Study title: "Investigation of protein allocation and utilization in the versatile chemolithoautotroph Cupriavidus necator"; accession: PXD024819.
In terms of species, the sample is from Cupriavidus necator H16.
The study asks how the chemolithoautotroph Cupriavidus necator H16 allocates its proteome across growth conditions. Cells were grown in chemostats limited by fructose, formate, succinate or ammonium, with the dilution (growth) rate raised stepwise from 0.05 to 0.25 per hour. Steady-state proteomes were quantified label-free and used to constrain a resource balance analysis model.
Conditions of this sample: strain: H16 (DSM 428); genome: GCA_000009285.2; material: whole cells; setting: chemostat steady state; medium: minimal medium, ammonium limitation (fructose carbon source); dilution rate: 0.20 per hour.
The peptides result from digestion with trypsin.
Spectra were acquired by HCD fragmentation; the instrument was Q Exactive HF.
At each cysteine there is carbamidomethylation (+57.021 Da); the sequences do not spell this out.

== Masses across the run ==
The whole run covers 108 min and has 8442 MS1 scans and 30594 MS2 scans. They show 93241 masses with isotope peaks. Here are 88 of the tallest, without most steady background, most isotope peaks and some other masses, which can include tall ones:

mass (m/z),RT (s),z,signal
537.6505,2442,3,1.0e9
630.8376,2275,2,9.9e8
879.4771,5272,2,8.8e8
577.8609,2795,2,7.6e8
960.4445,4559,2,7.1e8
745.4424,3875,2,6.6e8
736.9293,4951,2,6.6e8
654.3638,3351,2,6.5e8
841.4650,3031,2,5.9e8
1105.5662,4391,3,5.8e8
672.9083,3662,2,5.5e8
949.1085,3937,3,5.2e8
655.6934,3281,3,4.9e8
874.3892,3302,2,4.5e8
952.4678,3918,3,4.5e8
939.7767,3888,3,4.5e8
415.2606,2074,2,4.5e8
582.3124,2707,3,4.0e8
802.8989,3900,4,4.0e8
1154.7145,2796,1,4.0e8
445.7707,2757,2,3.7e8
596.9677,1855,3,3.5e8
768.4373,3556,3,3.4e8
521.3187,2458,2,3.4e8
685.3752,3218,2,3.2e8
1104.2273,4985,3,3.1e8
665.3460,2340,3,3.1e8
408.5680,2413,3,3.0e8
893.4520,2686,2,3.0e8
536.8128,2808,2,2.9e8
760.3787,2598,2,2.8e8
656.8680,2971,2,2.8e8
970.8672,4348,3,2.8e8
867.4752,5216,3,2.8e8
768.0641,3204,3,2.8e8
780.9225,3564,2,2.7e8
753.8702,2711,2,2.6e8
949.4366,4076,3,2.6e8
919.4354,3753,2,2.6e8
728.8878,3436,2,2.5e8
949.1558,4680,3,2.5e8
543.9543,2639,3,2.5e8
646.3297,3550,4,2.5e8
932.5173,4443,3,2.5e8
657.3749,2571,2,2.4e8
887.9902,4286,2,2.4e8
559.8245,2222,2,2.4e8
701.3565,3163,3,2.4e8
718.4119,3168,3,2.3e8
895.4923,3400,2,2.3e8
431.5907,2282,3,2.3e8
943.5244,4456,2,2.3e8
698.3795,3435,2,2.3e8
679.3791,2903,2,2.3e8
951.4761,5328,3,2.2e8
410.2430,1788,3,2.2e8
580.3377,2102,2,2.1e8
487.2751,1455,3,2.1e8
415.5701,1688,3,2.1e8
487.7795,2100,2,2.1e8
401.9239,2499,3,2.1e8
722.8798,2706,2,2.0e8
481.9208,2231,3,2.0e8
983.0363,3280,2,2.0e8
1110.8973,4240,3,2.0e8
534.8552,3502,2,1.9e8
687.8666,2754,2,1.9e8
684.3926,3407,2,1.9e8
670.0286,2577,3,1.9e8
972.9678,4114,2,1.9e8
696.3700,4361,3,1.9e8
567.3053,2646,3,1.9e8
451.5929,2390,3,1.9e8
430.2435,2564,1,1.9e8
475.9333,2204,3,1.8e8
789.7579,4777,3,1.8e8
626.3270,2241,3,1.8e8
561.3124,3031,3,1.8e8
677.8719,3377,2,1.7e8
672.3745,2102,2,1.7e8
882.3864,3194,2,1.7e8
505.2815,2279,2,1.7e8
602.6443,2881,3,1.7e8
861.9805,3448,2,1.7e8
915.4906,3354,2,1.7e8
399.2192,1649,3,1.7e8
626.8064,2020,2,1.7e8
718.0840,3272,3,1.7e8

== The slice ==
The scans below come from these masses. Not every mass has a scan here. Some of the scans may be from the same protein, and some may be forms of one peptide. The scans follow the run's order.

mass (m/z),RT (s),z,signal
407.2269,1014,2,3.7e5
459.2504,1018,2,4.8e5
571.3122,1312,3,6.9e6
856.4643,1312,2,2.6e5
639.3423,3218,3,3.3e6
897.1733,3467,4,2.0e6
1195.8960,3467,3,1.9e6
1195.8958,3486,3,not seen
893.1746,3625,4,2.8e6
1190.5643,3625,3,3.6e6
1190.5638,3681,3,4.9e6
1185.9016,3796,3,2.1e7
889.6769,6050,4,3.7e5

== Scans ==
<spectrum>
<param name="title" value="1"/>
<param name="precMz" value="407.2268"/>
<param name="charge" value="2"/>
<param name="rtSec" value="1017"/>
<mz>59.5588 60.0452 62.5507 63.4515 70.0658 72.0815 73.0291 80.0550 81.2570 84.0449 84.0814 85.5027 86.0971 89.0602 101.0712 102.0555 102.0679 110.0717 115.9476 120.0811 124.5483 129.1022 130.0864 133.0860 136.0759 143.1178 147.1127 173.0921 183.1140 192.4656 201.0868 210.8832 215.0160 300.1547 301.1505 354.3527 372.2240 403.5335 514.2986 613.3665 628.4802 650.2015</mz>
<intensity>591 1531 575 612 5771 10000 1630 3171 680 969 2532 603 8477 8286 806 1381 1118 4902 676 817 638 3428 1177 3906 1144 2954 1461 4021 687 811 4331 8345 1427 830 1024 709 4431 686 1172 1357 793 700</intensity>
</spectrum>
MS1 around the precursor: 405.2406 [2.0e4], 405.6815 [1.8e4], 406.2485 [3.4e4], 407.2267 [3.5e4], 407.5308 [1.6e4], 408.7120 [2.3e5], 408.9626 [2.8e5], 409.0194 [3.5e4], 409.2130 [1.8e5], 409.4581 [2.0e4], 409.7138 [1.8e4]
Annotated peaks:
147.1127  y1 +K
372.2240  y3 +PQ
514.2986  y5 +AA
613.3665  y6 +V
201.0868  b2 +AE
300.1547  b3 +V
129.1022  y1-H2O
130.0864  y1-NH3
173.0921  a2
70.0658  immonium P
72.0815  immonium V
84.0449  immonium E-H2O
84.0814  immonium K-NH3
101.0712  immonium Q
102.0555  immonium E
Suggested sequence: AEVAAPQK (firm)
From: Copper homeostasis periplasmic binding protein CopC (copC, Q0JZ59)

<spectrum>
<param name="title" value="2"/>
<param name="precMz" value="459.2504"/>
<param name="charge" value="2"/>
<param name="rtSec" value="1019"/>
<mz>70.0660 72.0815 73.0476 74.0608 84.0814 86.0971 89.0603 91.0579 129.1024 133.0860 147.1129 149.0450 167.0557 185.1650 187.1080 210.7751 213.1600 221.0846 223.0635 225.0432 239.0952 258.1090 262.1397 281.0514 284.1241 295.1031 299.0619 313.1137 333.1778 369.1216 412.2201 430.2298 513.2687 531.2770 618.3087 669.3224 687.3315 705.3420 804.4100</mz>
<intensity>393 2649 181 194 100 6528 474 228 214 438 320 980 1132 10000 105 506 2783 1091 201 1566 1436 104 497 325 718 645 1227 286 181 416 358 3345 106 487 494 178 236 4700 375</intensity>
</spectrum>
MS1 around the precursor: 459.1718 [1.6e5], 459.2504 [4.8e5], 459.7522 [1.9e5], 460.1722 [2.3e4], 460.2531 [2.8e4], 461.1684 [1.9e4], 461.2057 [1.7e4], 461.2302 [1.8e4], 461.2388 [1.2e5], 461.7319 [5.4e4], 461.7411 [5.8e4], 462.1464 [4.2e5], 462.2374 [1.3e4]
Annotated peaks:
147.1129  y1 +K
262.1397  y2 +D
333.1778  y3 +A
430.2298  y4 +P
531.2770  y5 +T
618.3087  y6 +S
705.3420  y7 +S
804.4100  y8 +V
213.1600  b2 +LV
129.1024  y1-H2O
412.2201  y4-H2O
513.2687  y5-H2O
687.3315  y7-H2O
185.1650  a2
187.1080  VS internal
284.1241  PAD internal
70.0660  immonium P
72.0815  immonium V
74.0608  immonium T
84.0814  immonium K-NH3
86.0971  immonium L/I
Suggested sequence: LVSSTPADK (firm)
From: Copper homeostasis periplasmic binding protein CopC (copC, Q0JZ59)

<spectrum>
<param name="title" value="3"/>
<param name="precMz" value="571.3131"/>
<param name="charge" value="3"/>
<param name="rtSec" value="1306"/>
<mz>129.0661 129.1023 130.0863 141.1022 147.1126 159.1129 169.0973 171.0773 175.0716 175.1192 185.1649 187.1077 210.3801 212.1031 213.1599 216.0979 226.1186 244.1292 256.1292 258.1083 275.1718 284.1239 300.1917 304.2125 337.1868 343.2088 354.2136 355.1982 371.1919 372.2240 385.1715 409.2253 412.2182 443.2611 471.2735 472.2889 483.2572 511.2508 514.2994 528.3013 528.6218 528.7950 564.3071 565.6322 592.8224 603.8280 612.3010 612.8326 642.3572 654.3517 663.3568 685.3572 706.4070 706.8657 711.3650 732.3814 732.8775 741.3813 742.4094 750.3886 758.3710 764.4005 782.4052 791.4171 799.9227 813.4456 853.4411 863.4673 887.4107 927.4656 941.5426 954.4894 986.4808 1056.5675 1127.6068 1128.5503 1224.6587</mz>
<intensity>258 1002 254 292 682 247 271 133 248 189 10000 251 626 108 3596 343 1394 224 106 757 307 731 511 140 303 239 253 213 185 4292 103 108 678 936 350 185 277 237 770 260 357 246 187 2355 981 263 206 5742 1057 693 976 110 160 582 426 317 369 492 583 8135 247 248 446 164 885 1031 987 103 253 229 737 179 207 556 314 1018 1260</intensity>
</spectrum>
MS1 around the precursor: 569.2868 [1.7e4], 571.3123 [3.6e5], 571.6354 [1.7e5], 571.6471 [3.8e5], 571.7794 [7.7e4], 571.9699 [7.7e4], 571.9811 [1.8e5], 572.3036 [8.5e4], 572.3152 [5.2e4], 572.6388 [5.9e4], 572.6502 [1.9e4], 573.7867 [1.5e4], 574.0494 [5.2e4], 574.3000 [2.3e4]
Compared with scan 2, this peptide measures about 794.43 Da heavier. Shared peaks include scan 2's b2 and y1. Shifted by that mass: that scan's y2 to 1056.5675 (y10 here), y3 to 1127.6068 (y11 here), y4 to 1224.6587 (y12 here).
Annotated peaks:
147.1126  y1 +K
275.1718  y2 +Q
372.2240  y3 +P
443.2611  y4 +A
514.2994  y5 +A
742.4094  y7 +EV
813.4456  y8 +A
941.5426  y9 +K
471.2735  y9++
1056.5675  y10 +D
1127.6068  y11 +A
564.3071  y11++
1224.6587  y12 +P
612.8326  y12++
663.3568  y13++ +T
706.8657  y14++ +S
750.3886  y15++ +S
799.9227  y16++ +V
213.1599  b2 +LV
300.1917  b3 +S
129.1023  y1-H2O
130.0863  y1-NH3
354.2136  y3-H2O
355.1982  y3-NH3
603.8280  y12-H2O++
654.3517  y13-H2O++
741.3813  y15-H2O++
791.4171  y16-NH3++
185.1649  a2
565.6322  precursor-NH3+++
141.1022  PA-CO internal
159.1129  VS-CO internal
169.0973  PA internal
175.0716  SS internal
187.1077  VS internal
226.1186  PQ internal
244.1292  DK internal
284.1239  PAD internal
371.1919  AEVA internal
385.1715  TPAD internal
412.2182  PADK internal
483.2572  PADKA internal
612.3010  PADKAE internal
Suggested sequence: LVSSTPADKAEVAAPQK (firm)
From: Copper homeostasis periplasmic binding protein CopC (copC, Q0JZ59)

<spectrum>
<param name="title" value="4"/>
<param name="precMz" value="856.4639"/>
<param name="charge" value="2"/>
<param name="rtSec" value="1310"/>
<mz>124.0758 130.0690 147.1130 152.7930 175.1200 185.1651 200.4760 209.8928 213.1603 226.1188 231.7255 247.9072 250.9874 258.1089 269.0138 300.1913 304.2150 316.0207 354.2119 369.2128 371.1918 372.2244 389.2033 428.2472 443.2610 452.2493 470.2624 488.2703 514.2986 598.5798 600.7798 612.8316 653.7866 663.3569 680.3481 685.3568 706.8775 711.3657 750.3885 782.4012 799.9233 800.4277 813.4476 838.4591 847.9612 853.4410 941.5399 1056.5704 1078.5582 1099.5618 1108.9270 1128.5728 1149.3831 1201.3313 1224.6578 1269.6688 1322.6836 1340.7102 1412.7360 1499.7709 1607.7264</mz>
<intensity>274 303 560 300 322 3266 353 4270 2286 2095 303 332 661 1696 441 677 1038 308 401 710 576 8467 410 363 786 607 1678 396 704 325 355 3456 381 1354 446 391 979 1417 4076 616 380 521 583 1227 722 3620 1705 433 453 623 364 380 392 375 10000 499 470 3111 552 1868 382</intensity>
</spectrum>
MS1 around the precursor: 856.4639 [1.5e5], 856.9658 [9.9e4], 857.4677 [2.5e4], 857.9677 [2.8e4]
Same neutral mass as scan 3, at another charge and at about the same time. Recurring here: scan 3's y9, y10, y12, y12++, y13++, y14++, y15++ and y16++.
Annotated peaks:
147.1130  y1 +K
372.2244  y3 +PQ
443.2610  y4 +A
514.2986  y5 +A
813.4476  y8 +AEV
941.5399  y9 +K
1056.5704  y10 +D
1224.6578  y12 +PA
612.8316  y12++
663.3569  y13++ +T
1412.7360  y14 +S
706.8775  y14++
1499.7709  y15 +S
750.3885  y15++
799.9233  y16++ +V
213.1603  b2 +LV
300.1913  b3 +S
488.2703  b5 +ST
1099.5618  b11
1269.6688  b13 +VA
1340.7102  b14 +A
354.2119  y3-H2O
369.2128  b4-H2O
470.2624  b5-H2O
1322.6836  b14-H2O
185.1651  a2
226.1188  PQ internal
371.1918  AEVA internal
428.2472  KAEV internal
800.4277  y16++ M+1
Suggested sequence: LVSSTPADKAEVAAPQK (firm)
From: Copper homeostasis periplasmic binding protein CopC (copC, Q0JZ59)

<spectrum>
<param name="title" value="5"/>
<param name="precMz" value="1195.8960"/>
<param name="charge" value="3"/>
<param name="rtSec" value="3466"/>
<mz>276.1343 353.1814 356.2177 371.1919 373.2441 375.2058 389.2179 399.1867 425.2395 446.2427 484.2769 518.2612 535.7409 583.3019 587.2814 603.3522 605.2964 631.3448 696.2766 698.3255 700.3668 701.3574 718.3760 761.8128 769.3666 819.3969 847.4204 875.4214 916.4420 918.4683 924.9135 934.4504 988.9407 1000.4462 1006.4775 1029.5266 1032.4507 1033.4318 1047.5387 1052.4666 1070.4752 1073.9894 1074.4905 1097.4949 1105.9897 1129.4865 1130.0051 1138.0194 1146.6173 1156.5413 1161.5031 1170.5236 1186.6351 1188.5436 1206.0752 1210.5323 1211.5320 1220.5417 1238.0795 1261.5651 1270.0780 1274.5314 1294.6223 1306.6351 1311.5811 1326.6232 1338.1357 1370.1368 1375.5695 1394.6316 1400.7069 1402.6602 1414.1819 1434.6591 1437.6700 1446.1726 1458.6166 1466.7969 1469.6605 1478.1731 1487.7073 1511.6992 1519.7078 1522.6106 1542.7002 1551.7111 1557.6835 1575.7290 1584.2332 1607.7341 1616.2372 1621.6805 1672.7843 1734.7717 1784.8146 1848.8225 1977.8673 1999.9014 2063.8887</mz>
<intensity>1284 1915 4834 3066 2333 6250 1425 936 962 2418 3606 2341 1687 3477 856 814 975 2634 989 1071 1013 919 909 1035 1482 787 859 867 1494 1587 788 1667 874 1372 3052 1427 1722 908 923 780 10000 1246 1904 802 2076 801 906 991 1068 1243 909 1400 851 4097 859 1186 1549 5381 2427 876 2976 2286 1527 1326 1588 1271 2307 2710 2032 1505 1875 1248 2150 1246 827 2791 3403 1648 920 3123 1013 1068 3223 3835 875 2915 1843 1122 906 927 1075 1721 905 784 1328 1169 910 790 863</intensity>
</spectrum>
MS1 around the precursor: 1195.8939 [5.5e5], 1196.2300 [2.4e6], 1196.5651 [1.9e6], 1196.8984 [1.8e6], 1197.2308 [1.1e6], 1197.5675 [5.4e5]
Annotated peaks:
375.2058  y3 +PMK
446.2427  y4 +A
583.3019  y5 +H
698.3255  y6 +D
769.3666  y7 +A
1070.4752  y10 +PGM(+15.99)
535.7409  y10++
1522.6106  y14
761.8128  y14++
1621.6805  y15 +V
1734.7717  y16 +L
1848.8225  y17 +N
924.9135  y17++
988.9407  y19++ +GA
2063.8887  y20 +S
1032.4507  y20++
1105.9897  y21++ +F
1220.5417  y23++ +TQ
1270.0780  y24++ +V
1326.6232  y25++ +L
1370.1368  y26++ +S
1434.6591  y27++ +E
1478.1731  y28++ +S
1551.7111  y29++ +F
356.2177  b3 +IEL
484.2769  b4 +Q
631.3448  b5 +F
718.3760  b6 +S
847.4204  b7 +E
934.4504  b8 +S
1047.5387  b9 +L
1146.6173  b10 +V
1006.4775  y10-CH4SO
1052.4666  y10-H2O
1458.6166  y14-CH4SO
1557.6835  y15-CH4SO
1784.8146  y17-CH4SO
1999.9014  y20-CH4SO
1073.9894  y21-CH4SO++
1161.5031  y22-NH3++
1188.5436  y23-CH4SO++
1211.5320  y23-H2O++
1238.0795  y24-CH4SO++
1261.5651  y24-NH3++
1294.6223  y25-CH4SO++
1338.1357  y26-CH4SO++
1402.6602  y27-CH4SO++
1446.1726  y28-CH4SO++
1469.6605  y28-NH3++
1519.7078  y29-CH4SO++
1542.7002  y29-H2O++
700.3668  b6-H2O
701.3574  b6-NH3
916.4420  b8-H2O
1029.5266  b9-H2O
603.3522  a5
276.1343  QF internal
353.1814  ELQ-H2O internal
371.1919  ELQ internal
389.2179  LQF internal
518.2612  ELQF internal
1074.4905  y21-CH4SO++ M+1
Suggested sequence: IELQFSESLVTQFSGANLVMTGM(+31.99)PGM(+15.99)ADHAPMK (good)
From: Copper homeostasis periplasmic binding protein CopC (copC, Q0JZ59)

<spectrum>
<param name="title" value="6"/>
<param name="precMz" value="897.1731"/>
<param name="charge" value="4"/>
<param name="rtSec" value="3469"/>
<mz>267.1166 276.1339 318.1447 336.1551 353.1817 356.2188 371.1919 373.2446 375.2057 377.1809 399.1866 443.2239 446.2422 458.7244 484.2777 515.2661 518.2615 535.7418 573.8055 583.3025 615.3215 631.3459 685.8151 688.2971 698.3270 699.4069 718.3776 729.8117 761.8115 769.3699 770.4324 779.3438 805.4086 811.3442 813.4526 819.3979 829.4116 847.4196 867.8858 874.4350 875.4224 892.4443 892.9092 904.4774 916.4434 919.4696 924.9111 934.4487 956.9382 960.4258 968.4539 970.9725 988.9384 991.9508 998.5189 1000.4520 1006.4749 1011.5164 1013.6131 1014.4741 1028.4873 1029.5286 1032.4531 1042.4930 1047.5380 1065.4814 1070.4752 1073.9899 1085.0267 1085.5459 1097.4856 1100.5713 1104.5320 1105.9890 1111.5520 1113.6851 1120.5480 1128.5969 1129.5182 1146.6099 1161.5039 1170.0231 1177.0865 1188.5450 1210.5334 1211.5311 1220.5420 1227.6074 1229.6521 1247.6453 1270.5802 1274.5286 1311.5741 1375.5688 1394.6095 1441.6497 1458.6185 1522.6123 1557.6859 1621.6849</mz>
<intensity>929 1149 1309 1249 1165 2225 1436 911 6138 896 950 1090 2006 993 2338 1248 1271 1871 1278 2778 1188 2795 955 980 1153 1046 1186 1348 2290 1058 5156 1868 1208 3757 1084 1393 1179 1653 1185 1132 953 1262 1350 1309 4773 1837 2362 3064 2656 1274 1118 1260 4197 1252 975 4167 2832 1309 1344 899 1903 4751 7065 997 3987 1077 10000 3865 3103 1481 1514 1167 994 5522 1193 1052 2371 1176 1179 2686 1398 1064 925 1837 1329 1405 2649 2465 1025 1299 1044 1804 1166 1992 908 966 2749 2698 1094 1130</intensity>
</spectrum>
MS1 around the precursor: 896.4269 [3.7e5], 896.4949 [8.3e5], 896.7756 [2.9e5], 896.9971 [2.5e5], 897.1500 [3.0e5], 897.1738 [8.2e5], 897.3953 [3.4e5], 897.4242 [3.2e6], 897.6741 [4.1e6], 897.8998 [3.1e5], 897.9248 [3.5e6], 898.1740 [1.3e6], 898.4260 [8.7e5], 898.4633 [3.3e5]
Same neutral mass as scan 5, at another charge and at about the same time. Recurring here: that scan's y14, y14++, y15, y17++, y19++, y20++, y21++ and y23++.
Annotated peaks:
375.2057  y3 +PMK
446.2422  y4 +A
583.3025  y5 +H
698.3270  y6 +D
769.3699  y7 +A
1070.4752  y10 +PGM(+15.99)
535.7418  y10++
1522.6123  y14
761.8115  y14++
1621.6849  y15 +V
811.3442  y15++
867.8858  y16++ +L
924.9111  y17++ +N
960.4258  y18++ +A
988.9384  y19++ +G
1032.4531  y20++ +S
1105.9890  y21++ +F
1170.0231  y22++ +Q
1220.5420  y23++ +T
356.2188  b3 +IEL
484.2777  b4 +Q
631.3459  b5 +F
718.3776  b6 +S
847.4196  b7 +E
934.4487  b8 +S
1047.5380  b9 +L
1146.6099  b10 +V
1247.6453  b11 +T
1006.4749  y10-CH4SO
1458.6185  y14-CH4SO
729.8117  y14-CH4SO++
1557.6859  y15-CH4SO
779.3438  y15-CH4SO++
956.9382  y19-CH4SO++
1000.4520  y20-CH4SO++
1073.9899  y21-CH4SO++
1097.4856  y21-NH3++
1161.5039  y22-NH3++
1188.5450  y23-CH4SO++
1211.5311  y23-H2O++
829.4116  b7-H2O
916.4434  b8-H2O
1029.5286  b9-H2O
1128.5969  b10-H2O
1229.6521  b11-H2O
892.9092  precursor-NH3++++
276.1339  QF internal
353.1817  ELQ-H2O internal
371.1919  ELQ internal
377.1809  TQF internal
518.2615  ELQF internal
Suggested sequence: IELQFSESLVTQFSGANLVMTGM(+31.99)PGM(+15.99)ADHAPMK (fair); or IELQFSESLVTQFSGANLVM(+15.99)TGM(+31.99)PGMADHAPMK (speculative); or IELQFSESLVTQFSGANLVM(+15.99)TGMPGM(+31.99)ADHAPMK (speculative)
From: Copper homeostasis periplasmic binding protein CopC (copC, Q0JZ59)

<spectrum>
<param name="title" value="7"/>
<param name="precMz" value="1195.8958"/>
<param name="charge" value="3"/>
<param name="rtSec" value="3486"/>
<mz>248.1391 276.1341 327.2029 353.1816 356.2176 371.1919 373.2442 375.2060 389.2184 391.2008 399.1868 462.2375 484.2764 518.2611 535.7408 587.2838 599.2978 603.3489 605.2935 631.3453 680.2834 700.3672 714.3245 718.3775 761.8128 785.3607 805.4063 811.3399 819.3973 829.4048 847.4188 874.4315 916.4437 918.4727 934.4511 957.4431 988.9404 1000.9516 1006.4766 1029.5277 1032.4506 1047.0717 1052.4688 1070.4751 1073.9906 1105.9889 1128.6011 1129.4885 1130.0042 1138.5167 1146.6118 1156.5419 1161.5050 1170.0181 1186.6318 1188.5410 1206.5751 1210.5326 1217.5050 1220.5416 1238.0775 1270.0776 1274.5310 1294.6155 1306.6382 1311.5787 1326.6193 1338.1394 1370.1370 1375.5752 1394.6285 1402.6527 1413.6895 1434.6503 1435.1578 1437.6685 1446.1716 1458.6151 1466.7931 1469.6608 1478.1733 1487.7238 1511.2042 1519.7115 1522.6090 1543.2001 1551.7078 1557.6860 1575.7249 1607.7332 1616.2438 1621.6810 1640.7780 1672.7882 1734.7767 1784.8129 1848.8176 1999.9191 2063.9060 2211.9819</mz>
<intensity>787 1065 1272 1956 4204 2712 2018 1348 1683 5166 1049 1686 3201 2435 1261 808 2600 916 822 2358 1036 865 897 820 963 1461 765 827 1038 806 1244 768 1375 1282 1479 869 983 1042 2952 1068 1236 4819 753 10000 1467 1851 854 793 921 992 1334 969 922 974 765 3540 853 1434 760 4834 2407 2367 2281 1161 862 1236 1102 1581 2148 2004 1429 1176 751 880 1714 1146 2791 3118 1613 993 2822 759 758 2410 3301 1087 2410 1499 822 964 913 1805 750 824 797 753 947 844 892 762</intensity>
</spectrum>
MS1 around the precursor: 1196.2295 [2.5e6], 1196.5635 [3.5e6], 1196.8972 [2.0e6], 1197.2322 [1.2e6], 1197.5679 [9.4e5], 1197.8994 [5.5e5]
Annotated peaks:
391.2008  y3 +PM(+15.99)K
462.2375  y4 +A
599.2978  y5 +H
714.3245  y6 +D
785.3607  y7 +A
1070.4751  y10 +PGM
535.7408  y10++
1522.6090  y14
761.8128  y14++
1621.6810  y15 +V
811.3399  y15++
1734.7767  y16 +L
1848.8176  y17 +N
988.9404  y19++ +GA
2063.9060  y20 +S
1032.4506  y20++
1105.9889  y21++ +F
1170.0181  y22++ +Q
1220.5416  y23++ +T
1270.0776  y24++ +V
1326.6193  y25++ +L
1370.1370  y26++ +S
1434.6503  y27++ +E
1478.1733  y28++ +S
1551.7078  y29++ +F
356.2176  b3 +IEL
484.2764  b4 +Q
631.3453  b5 +F
718.3775  b6 +S
847.4188  b7 +E
934.4511  b8 +S
1146.6118  b10 +LV
327.2029  y3-CH4SO
1006.4766  y10-CH4SO
1052.4688  y10-H2O
1458.6151  y14-CH4SO
1557.6860  y15-CH4SO
1784.8129  y17-CH4SO
1073.9906  y21-CH4SO++
1161.5050  y22-NH3++
1188.5410  y23-CH4SO++
1238.0775  y24-CH4SO++
1294.6155  y25-CH4SO++
1338.1394  y26-CH4SO++
1402.6527  y27-CH4SO++
1446.1716  y28-CH4SO++
1469.6608  y28-NH3++
1519.7115  y29-CH4SO++
1543.2001  y29-NH3++
700.3672  b6-H2O
829.4048  b7-H2O
916.4437  b8-H2O
1029.5277  b9-H2O
1128.6011  b10-H2O
603.3489  a5
248.1391  QF-CO internal
276.1341  QF internal
353.1816  ELQ-H2O internal
371.1919  ELQ internal
389.2184  LQF internal
518.2611  ELQF internal
1435.1578  y27++ M+1
Suggested sequence: IELQFSESLVTQFSGANLVM(+31.99)TGMPGMADHAPM(+15.99)K (tentative); or IELQFSESLVTQFSGANLVMTGM(+31.99)PGMADHAPM(+15.99)K (tentative)
From: Copper homeostasis periplasmic binding protein CopC (copC, Q0JZ59)

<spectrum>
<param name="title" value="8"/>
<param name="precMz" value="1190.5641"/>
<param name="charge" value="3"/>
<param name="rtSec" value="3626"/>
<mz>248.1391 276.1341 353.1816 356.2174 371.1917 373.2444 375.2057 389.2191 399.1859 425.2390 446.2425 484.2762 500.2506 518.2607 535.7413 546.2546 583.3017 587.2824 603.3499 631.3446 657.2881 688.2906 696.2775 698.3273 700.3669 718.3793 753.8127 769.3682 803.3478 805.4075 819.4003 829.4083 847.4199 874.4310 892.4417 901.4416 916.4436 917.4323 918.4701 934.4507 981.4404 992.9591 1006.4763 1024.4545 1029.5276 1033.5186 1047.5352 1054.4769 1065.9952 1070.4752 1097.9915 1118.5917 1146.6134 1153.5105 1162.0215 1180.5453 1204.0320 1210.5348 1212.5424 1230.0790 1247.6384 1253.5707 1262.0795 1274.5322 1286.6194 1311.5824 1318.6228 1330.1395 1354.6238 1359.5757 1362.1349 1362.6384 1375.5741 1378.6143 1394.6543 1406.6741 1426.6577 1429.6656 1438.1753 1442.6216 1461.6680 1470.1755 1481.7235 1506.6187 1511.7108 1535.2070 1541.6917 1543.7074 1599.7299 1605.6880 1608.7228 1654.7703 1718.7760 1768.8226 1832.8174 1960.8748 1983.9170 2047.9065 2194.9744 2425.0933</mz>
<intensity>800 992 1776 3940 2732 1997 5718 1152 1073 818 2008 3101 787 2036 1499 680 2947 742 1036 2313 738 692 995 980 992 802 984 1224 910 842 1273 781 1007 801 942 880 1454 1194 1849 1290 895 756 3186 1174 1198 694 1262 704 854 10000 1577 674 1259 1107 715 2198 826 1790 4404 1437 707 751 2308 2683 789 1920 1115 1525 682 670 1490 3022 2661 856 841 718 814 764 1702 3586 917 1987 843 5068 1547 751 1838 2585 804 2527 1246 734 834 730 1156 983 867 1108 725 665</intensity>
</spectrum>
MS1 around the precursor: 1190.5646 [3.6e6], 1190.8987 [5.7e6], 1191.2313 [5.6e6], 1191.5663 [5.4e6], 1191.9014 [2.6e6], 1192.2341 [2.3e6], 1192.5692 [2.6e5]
Against scan 5, the neutral mass is about 16.00 Da lighter. Shared peaks include scan 5's b10, y3, y4, y5, y6, y7, y10 and y10++. Shifted by that mass, divided by the ion's charge: that scan's y14 to 1506.6187, y14++ to 753.8127, y15 to 1605.6880, y16 to 1718.7760, y17 to 1832.8174.
Annotated peaks:
375.2057  y3 +PMK
446.2425  y4 +A
583.3017  y5 +H
698.3273  y6 +D
769.3682  y7 +A
1070.4752  y10 +PGM(+15.99)
535.7413  y10++
1274.5322  y12 +GM(+15.99)
1375.5741  y13 +T
688.2906  y13++
1506.6187  y14 +M
753.8127  y14++
1605.6880  y15 +V
803.3478  y15++
1718.7760  y16 +L
1832.8174  y17 +N
1960.8748  y19 +GA
2047.9065  y20 +S
1024.4545  y20++
2194.9744  y21 +F
1097.9915  y21++
1162.0215  y22++ +Q
1212.5424  y23++ +T
1262.0795  y24++ +V
1318.6228  y25++ +L
1362.1349  y26++ +S
1426.6577  y27++ +E
1470.1755  y28++ +S
1543.7074  y29++ +F
356.2174  b3 +IEL
484.2762  b4 +Q
631.3446  b5 +F
718.3793  b6 +S
847.4199  b7 +E
934.4507  b8 +S
1047.5352  b9 +L
1146.6134  b10 +V
1006.4763  y10-CH4SO
1210.5348  y12-CH4SO
1311.5824  y13-CH4SO
1442.6216  y14-CH4SO
1541.6917  y15-CH4SO
1654.7703  y16-CH4SO
1768.8226  y17-CH4SO
1983.9170  y20-CH4SO
1065.9952  y21-CH4SO++
1153.5105  y22-NH3++
1180.5453  y23-CH4SO++
1204.0320  y23-NH3++
1230.0790  y24-CH4SO++
1253.5707  y24-NH3++
1286.6194  y25-CH4SO++
1330.1395  y26-CH4SO++
1394.6543  y27-CH4SO++
1438.1753  y28-CH4SO++
1461.6680  y28-NH3++
1511.7108  y29-CH4SO++
1535.2070  y29-NH3++
700.3669  b6-H2O
829.4083  b7-H2O
916.4436  b8-H2O
917.4323  b8-NH3
1029.5276  b9-H2O
603.3499  a5
248.1391  QF-CO internal
276.1341  QF internal
353.1816  ELQ-H2O internal
371.1917  ELQ internal
389.2191  LQF internal
518.2607  ELQF internal
1362.6384  y26++ M+1
Suggested sequence: IELQFSESLVTQFSGANLVMTGM(+15.99)PGM(+15.99)ADHAPMK (firm)
From: Copper homeostasis periplasmic binding protein CopC (copC, Q0JZ59)

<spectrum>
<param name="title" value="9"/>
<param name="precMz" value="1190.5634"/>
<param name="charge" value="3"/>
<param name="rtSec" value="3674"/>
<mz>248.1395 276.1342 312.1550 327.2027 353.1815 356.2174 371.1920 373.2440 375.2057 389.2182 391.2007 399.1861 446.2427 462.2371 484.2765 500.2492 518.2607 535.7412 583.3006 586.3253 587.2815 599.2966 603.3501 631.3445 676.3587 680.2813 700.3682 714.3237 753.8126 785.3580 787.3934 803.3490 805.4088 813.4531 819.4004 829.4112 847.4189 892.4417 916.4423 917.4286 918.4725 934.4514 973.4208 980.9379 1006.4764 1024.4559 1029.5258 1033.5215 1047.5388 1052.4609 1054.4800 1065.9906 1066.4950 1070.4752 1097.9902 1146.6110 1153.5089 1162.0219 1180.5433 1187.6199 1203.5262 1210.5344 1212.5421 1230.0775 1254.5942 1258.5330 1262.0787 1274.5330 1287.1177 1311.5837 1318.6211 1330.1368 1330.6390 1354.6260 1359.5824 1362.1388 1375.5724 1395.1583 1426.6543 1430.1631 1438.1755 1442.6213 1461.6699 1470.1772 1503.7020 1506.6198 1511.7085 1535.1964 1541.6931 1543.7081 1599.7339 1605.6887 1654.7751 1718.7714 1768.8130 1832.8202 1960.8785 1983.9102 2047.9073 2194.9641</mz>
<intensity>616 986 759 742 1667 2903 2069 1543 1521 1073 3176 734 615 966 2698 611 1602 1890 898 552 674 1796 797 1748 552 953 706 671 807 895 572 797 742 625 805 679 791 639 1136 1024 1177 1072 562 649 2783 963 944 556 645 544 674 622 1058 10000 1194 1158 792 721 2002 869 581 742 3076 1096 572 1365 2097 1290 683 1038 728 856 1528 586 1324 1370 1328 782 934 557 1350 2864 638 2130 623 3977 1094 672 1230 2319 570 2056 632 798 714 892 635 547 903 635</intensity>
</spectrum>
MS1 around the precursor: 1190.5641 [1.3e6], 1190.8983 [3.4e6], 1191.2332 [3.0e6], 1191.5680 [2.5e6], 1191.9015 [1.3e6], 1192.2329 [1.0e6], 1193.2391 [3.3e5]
The same precursor as scan 8. A modification may sit on another residue here, which would move the fragments between the two sites. The peaks in common include scan 8's y22++, y23++, y24++, y25++, y26++, y27++, y28++ and y29++.
Annotated peaks:
391.2007  y3 +PM(+15.99)K
462.2371  y4 +A
599.2966  y5 +H
714.3237  y6 +D
785.3580  y7 +A
973.4208  y9 +GM
1070.4752  y10 +P
535.7412  y10++
1274.5330  y12 +GM(+15.99)
1375.5724  y13 +T
1506.6198  y14 +M
753.8126  y14++
1605.6887  y15 +V
803.3490  y15++
1718.7714  y16 +L
1832.8202  y17 +N
1960.8785  y19 +GA
980.9379  y19++
2047.9073  y20 +S
1024.4559  y20++
2194.9641  y21 +F
1097.9902  y21++
1162.0219  y22++ +Q
1212.5421  y23++ +T
1262.0787  y24++ +V
1318.6211  y25++ +L
1362.1388  y26++ +S
1426.6543  y27++ +E
1470.1772  y28++ +S
1543.7081  y29++ +F
356.2174  b3 +IEL
484.2765  b4 +Q
631.3445  b5 +F
847.4189  b7 +SE
934.4514  b8 +S
1047.5388  b9 +L
1146.6110  b10 +V
327.2027  y3-CH4SO
1006.4764  y10-CH4SO
1052.4609  y10-H2O
1210.5344  y12-CH4SO
1311.5837  y13-CH4SO
1442.6213  y14-CH4SO
1541.6931  y15-CH4SO
1654.7751  y16-CH4SO
1768.8130  y17-CH4SO
1983.9102  y20-CH4SO
1065.9906  y21-CH4SO++
1153.5089  y22-NH3++
1180.5433  y23-CH4SO++
1230.0775  y24-CH4SO++
1330.1368  y26-CH4SO++
1438.1755  y28-CH4SO++
1461.6699  y28-NH3++
1511.7085  y29-CH4SO++
1535.1964  y29-NH3++
700.3682  b6-H2O
829.4112  b7-H2O
916.4423  b8-H2O
917.4286  b8-NH3
1029.5258  b9-H2O
603.3501  a5
248.1395  QF-CO internal
276.1342  QF internal
353.1815  ELQ-H2O internal
371.1920  ELQ internal
389.2182  LQF internal
518.2607  ELQF internal
1066.4950  y21-CH4SO++ M+1
1330.6390  y26-CH4SO++ M+1
Suggested sequence: IELQFSESLVTQFSGANLVMTGM(+15.99)PGMADHAPM(+15.99)K (tentative); or IELQFSESLVTQFSGANLVM(+15.99)TGMPGMADHAPM(+15.99)K (tentative)
From: Copper homeostasis periplasmic binding protein CopC (copC, Q0JZ59)

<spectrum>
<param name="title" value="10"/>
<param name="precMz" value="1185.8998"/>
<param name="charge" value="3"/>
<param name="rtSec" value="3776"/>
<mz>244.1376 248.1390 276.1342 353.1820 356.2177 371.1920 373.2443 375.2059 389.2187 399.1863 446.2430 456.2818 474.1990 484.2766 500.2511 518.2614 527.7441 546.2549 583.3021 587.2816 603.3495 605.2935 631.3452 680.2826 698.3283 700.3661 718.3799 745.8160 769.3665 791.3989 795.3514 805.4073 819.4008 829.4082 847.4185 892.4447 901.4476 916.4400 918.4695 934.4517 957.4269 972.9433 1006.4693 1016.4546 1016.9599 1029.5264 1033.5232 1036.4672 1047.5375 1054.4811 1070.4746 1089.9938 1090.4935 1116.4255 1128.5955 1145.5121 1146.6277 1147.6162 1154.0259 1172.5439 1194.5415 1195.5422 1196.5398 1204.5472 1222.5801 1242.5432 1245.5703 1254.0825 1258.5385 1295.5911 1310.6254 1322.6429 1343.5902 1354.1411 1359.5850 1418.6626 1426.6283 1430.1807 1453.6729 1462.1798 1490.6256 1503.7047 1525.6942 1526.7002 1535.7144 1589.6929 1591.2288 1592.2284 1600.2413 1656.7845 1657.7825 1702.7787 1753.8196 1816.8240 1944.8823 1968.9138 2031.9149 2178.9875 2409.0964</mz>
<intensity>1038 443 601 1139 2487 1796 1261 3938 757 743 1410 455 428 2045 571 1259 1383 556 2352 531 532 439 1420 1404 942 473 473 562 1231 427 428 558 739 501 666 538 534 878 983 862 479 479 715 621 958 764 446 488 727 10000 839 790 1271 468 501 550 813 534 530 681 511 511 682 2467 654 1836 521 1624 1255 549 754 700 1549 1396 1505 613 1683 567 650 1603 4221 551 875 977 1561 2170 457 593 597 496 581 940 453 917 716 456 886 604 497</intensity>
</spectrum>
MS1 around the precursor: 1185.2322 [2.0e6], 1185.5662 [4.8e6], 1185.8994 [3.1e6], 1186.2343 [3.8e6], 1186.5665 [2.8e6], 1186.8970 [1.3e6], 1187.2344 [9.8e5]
Annotated peaks:
375.2059  y3 +PMK
446.2430  y4 +A
583.3021  y5 +H
698.3283  y6 +D
769.3665  y7 +A
957.4269  y9 +GM
1054.4811  y10 +P
527.7441  y10++
1258.5385  y12 +GM(+15.99)
1359.5850  y13 +T
1490.6256  y14 +M
745.8160  y14++
1589.6929  y15 +V
795.3514  y15++
1702.7787  y16 +L
1816.8240  y17 +N
1944.8823  y19 +GA
972.9433  y19++
2031.9149  y20 +S
1016.4546  y20++
2178.9875  y21 +F
1089.9938  y21++
1154.0259  y22++ +Q
1204.5472  y23++ +T
1254.0825  y24++ +V
1310.6254  y25++ +L
1354.1411  y26++ +S
1418.6626  y27++ +E
1462.1798  y28++ +S
1535.7144  y29++ +F
356.2177  b3 +IEL
484.2766  b4 +Q
631.3452  b5 +F
718.3799  b6 +S
847.4185  b7 +E
934.4517  b8 +S
1047.5375  b9 +L
1036.4672  y10-H2O
1194.5415  y12-CH4SO
1295.5911  y13-CH4SO
1426.6283  y14-CH4SO
1525.6942  y15-CH4SO
1145.5121  y22-NH3++
1172.5439  y23-CH4SO++
1195.5422  y23-H2O++
1245.5703  y24-NH3++
1430.1807  y28-CH4SO++
1453.6729  y28-NH3++
1503.7047  y29-CH4SO++
1526.7002  y29-H2O++
1591.2288  y30-NH3++
700.3661  b6-H2O
829.4082  b7-H2O
916.4400  b8-H2O
1029.5264  b9-H2O
1128.5955  b10-H2O
456.2818  a4
603.3495  a5
248.1390  QF-CO internal
276.1342  QF internal
353.1820  ELQ-H2O internal
371.1920  ELQ internal
389.2187  LQF internal
518.2614  ELQF internal
1016.9599  y20++ M+1
1090.4935  y21++ M+1
Suggested sequence: IELQFSESLVTQFSGANLVMTGM(+15.99)PGMADHAPMK isolated at M+2 (tentative); or IELQFSESLVTQFSGANLVM(+15.99)TGMPGMADHAPMK isolated at M+2 (speculative)
From: Copper homeostasis periplasmic binding protein CopC (copC, Q0JZ59)

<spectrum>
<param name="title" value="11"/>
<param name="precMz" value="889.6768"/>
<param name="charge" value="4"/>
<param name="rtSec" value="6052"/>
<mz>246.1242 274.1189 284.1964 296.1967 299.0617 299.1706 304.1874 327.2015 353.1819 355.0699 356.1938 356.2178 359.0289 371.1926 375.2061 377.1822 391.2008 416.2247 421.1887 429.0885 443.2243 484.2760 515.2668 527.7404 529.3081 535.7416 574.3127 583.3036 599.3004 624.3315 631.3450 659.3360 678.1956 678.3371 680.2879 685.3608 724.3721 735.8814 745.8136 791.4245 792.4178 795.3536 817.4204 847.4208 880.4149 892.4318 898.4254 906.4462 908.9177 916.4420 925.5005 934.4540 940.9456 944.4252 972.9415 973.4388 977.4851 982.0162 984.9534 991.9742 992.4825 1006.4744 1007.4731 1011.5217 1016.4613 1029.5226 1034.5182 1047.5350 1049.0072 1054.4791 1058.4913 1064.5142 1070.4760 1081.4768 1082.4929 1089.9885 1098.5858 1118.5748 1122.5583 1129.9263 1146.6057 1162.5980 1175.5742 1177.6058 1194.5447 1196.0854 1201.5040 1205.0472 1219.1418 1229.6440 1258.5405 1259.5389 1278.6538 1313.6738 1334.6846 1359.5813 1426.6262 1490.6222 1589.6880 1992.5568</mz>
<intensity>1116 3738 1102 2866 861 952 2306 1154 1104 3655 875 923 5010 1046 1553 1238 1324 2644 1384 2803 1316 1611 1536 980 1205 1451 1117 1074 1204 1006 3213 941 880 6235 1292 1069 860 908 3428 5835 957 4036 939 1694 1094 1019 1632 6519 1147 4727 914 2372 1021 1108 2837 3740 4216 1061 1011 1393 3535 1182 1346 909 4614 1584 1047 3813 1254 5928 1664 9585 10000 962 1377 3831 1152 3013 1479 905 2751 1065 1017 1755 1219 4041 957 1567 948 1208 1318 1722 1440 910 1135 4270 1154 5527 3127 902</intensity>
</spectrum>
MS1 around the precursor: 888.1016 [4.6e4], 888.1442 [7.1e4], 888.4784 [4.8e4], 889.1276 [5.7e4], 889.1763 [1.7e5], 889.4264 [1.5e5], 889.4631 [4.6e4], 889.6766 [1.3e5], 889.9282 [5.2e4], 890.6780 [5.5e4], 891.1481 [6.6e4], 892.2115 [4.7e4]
Annotated peaks:
391.2008  y3 +PM(+15.99)K
599.3004  y5 +HA
973.4388  y9
1070.4760  y10 +P
535.7416  y10++
1201.5040  y11 +M
1258.5405  y12 +G
1359.5813  y13 +T
680.2879  y13++
1490.6222  y14 +M
745.8136  y14++
1589.6880  y15 +V
795.3536  y15++
908.9177  y17++ +NL
944.4252  y18++ +A
972.9415  y19++ +G
1016.4613  y20++ +S
1089.9885  y21++ +F
356.2178  b3 +IEL
484.2760  b4 +Q
631.3450  b5 +F
847.4208  b7 +SE
934.4540  b8 +S
1047.5350  b9 +L
1146.6057  b10 +V
327.2015  y3-CH4SO
1006.4744  y10-CH4SO
1194.5447  y12-CH4SO
1426.6262  y14-CH4SO
940.9456  y19-CH4SO++
1081.4768  y21-NH3++
916.4420  b8-H2O
1029.5226  b9-H2O
1229.6440  b11-H2O
299.1706  ANL internal
353.1819  ELQ-H2O internal
356.1938  GANL internal
371.1926  ELQ internal
377.1822  TQF internal
1007.4731  y10-CH4SO M+1
1259.5389  y12 M+1
Suggested sequence: IELQFSESLVTQFSGANLVMTGMPGMADHAPM(+15.99)K isolated at M+2 (tentative); or IELQFSESLVTQFSGANLVMTGMPGM(+15.99)ADHAPMK isolated at M+2 (tentative)
From: Copper homeostasis periplasmic binding protein CopC (copC, Q0JZ59)

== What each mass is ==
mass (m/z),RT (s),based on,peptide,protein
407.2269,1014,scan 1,AEVAAPQK,copC
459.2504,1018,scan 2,LVSSTPADK,copC
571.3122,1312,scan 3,LVSSTPADKAEVAAPQK,copC
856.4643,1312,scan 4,LVSSTPADKAEVAAPQK,copC
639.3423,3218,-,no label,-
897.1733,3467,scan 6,IELQFSESLVTQFSGANLVMTGM(+31.99)PGM(+15.99)ADHAPMK (site uncertain),copC
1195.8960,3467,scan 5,IELQFSESLVTQFSGANLVMTGM(+31.99)PGM(+15.99)ADHAPMK,copC
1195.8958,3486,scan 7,IELQFSESLVTQFSGANLVM(+31.99)TGMPGMADHAPM(+15.99)K (site uncertain),copC
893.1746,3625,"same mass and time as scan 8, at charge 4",IELQFSESLVTQFSGANLVMTGM(+15.99)PGM(+15.99)ADHAPMK,copC
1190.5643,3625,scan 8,IELQFSESLVTQFSGANLVMTGM(+15.99)PGM(+15.99)ADHAPMK,copC
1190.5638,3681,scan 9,IELQFSESLVTQFSGANLVMTGM(+15.99)PGMADHAPM(+15.99)K (site uncertain),copC
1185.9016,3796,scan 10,IELQFSESLVTQFSGANLVMTGM(+15.99)PGMADHAPMK isolated at M+2 (site uncertain),copC
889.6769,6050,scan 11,IELQFSESLVTQFSGANLVMTGMPGMADHAPM(+15.99)K isolated at M+2 (site uncertain),copC

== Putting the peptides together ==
- Scans 1, 2, 3, 4, 5, 6, 7, 8, 9, 10 and 11: 4 peptides of Copper homeostasis periplasmic binding protein CopC (copC, Q0JZ59). These scans cover residues 29-78 of its 128 residues.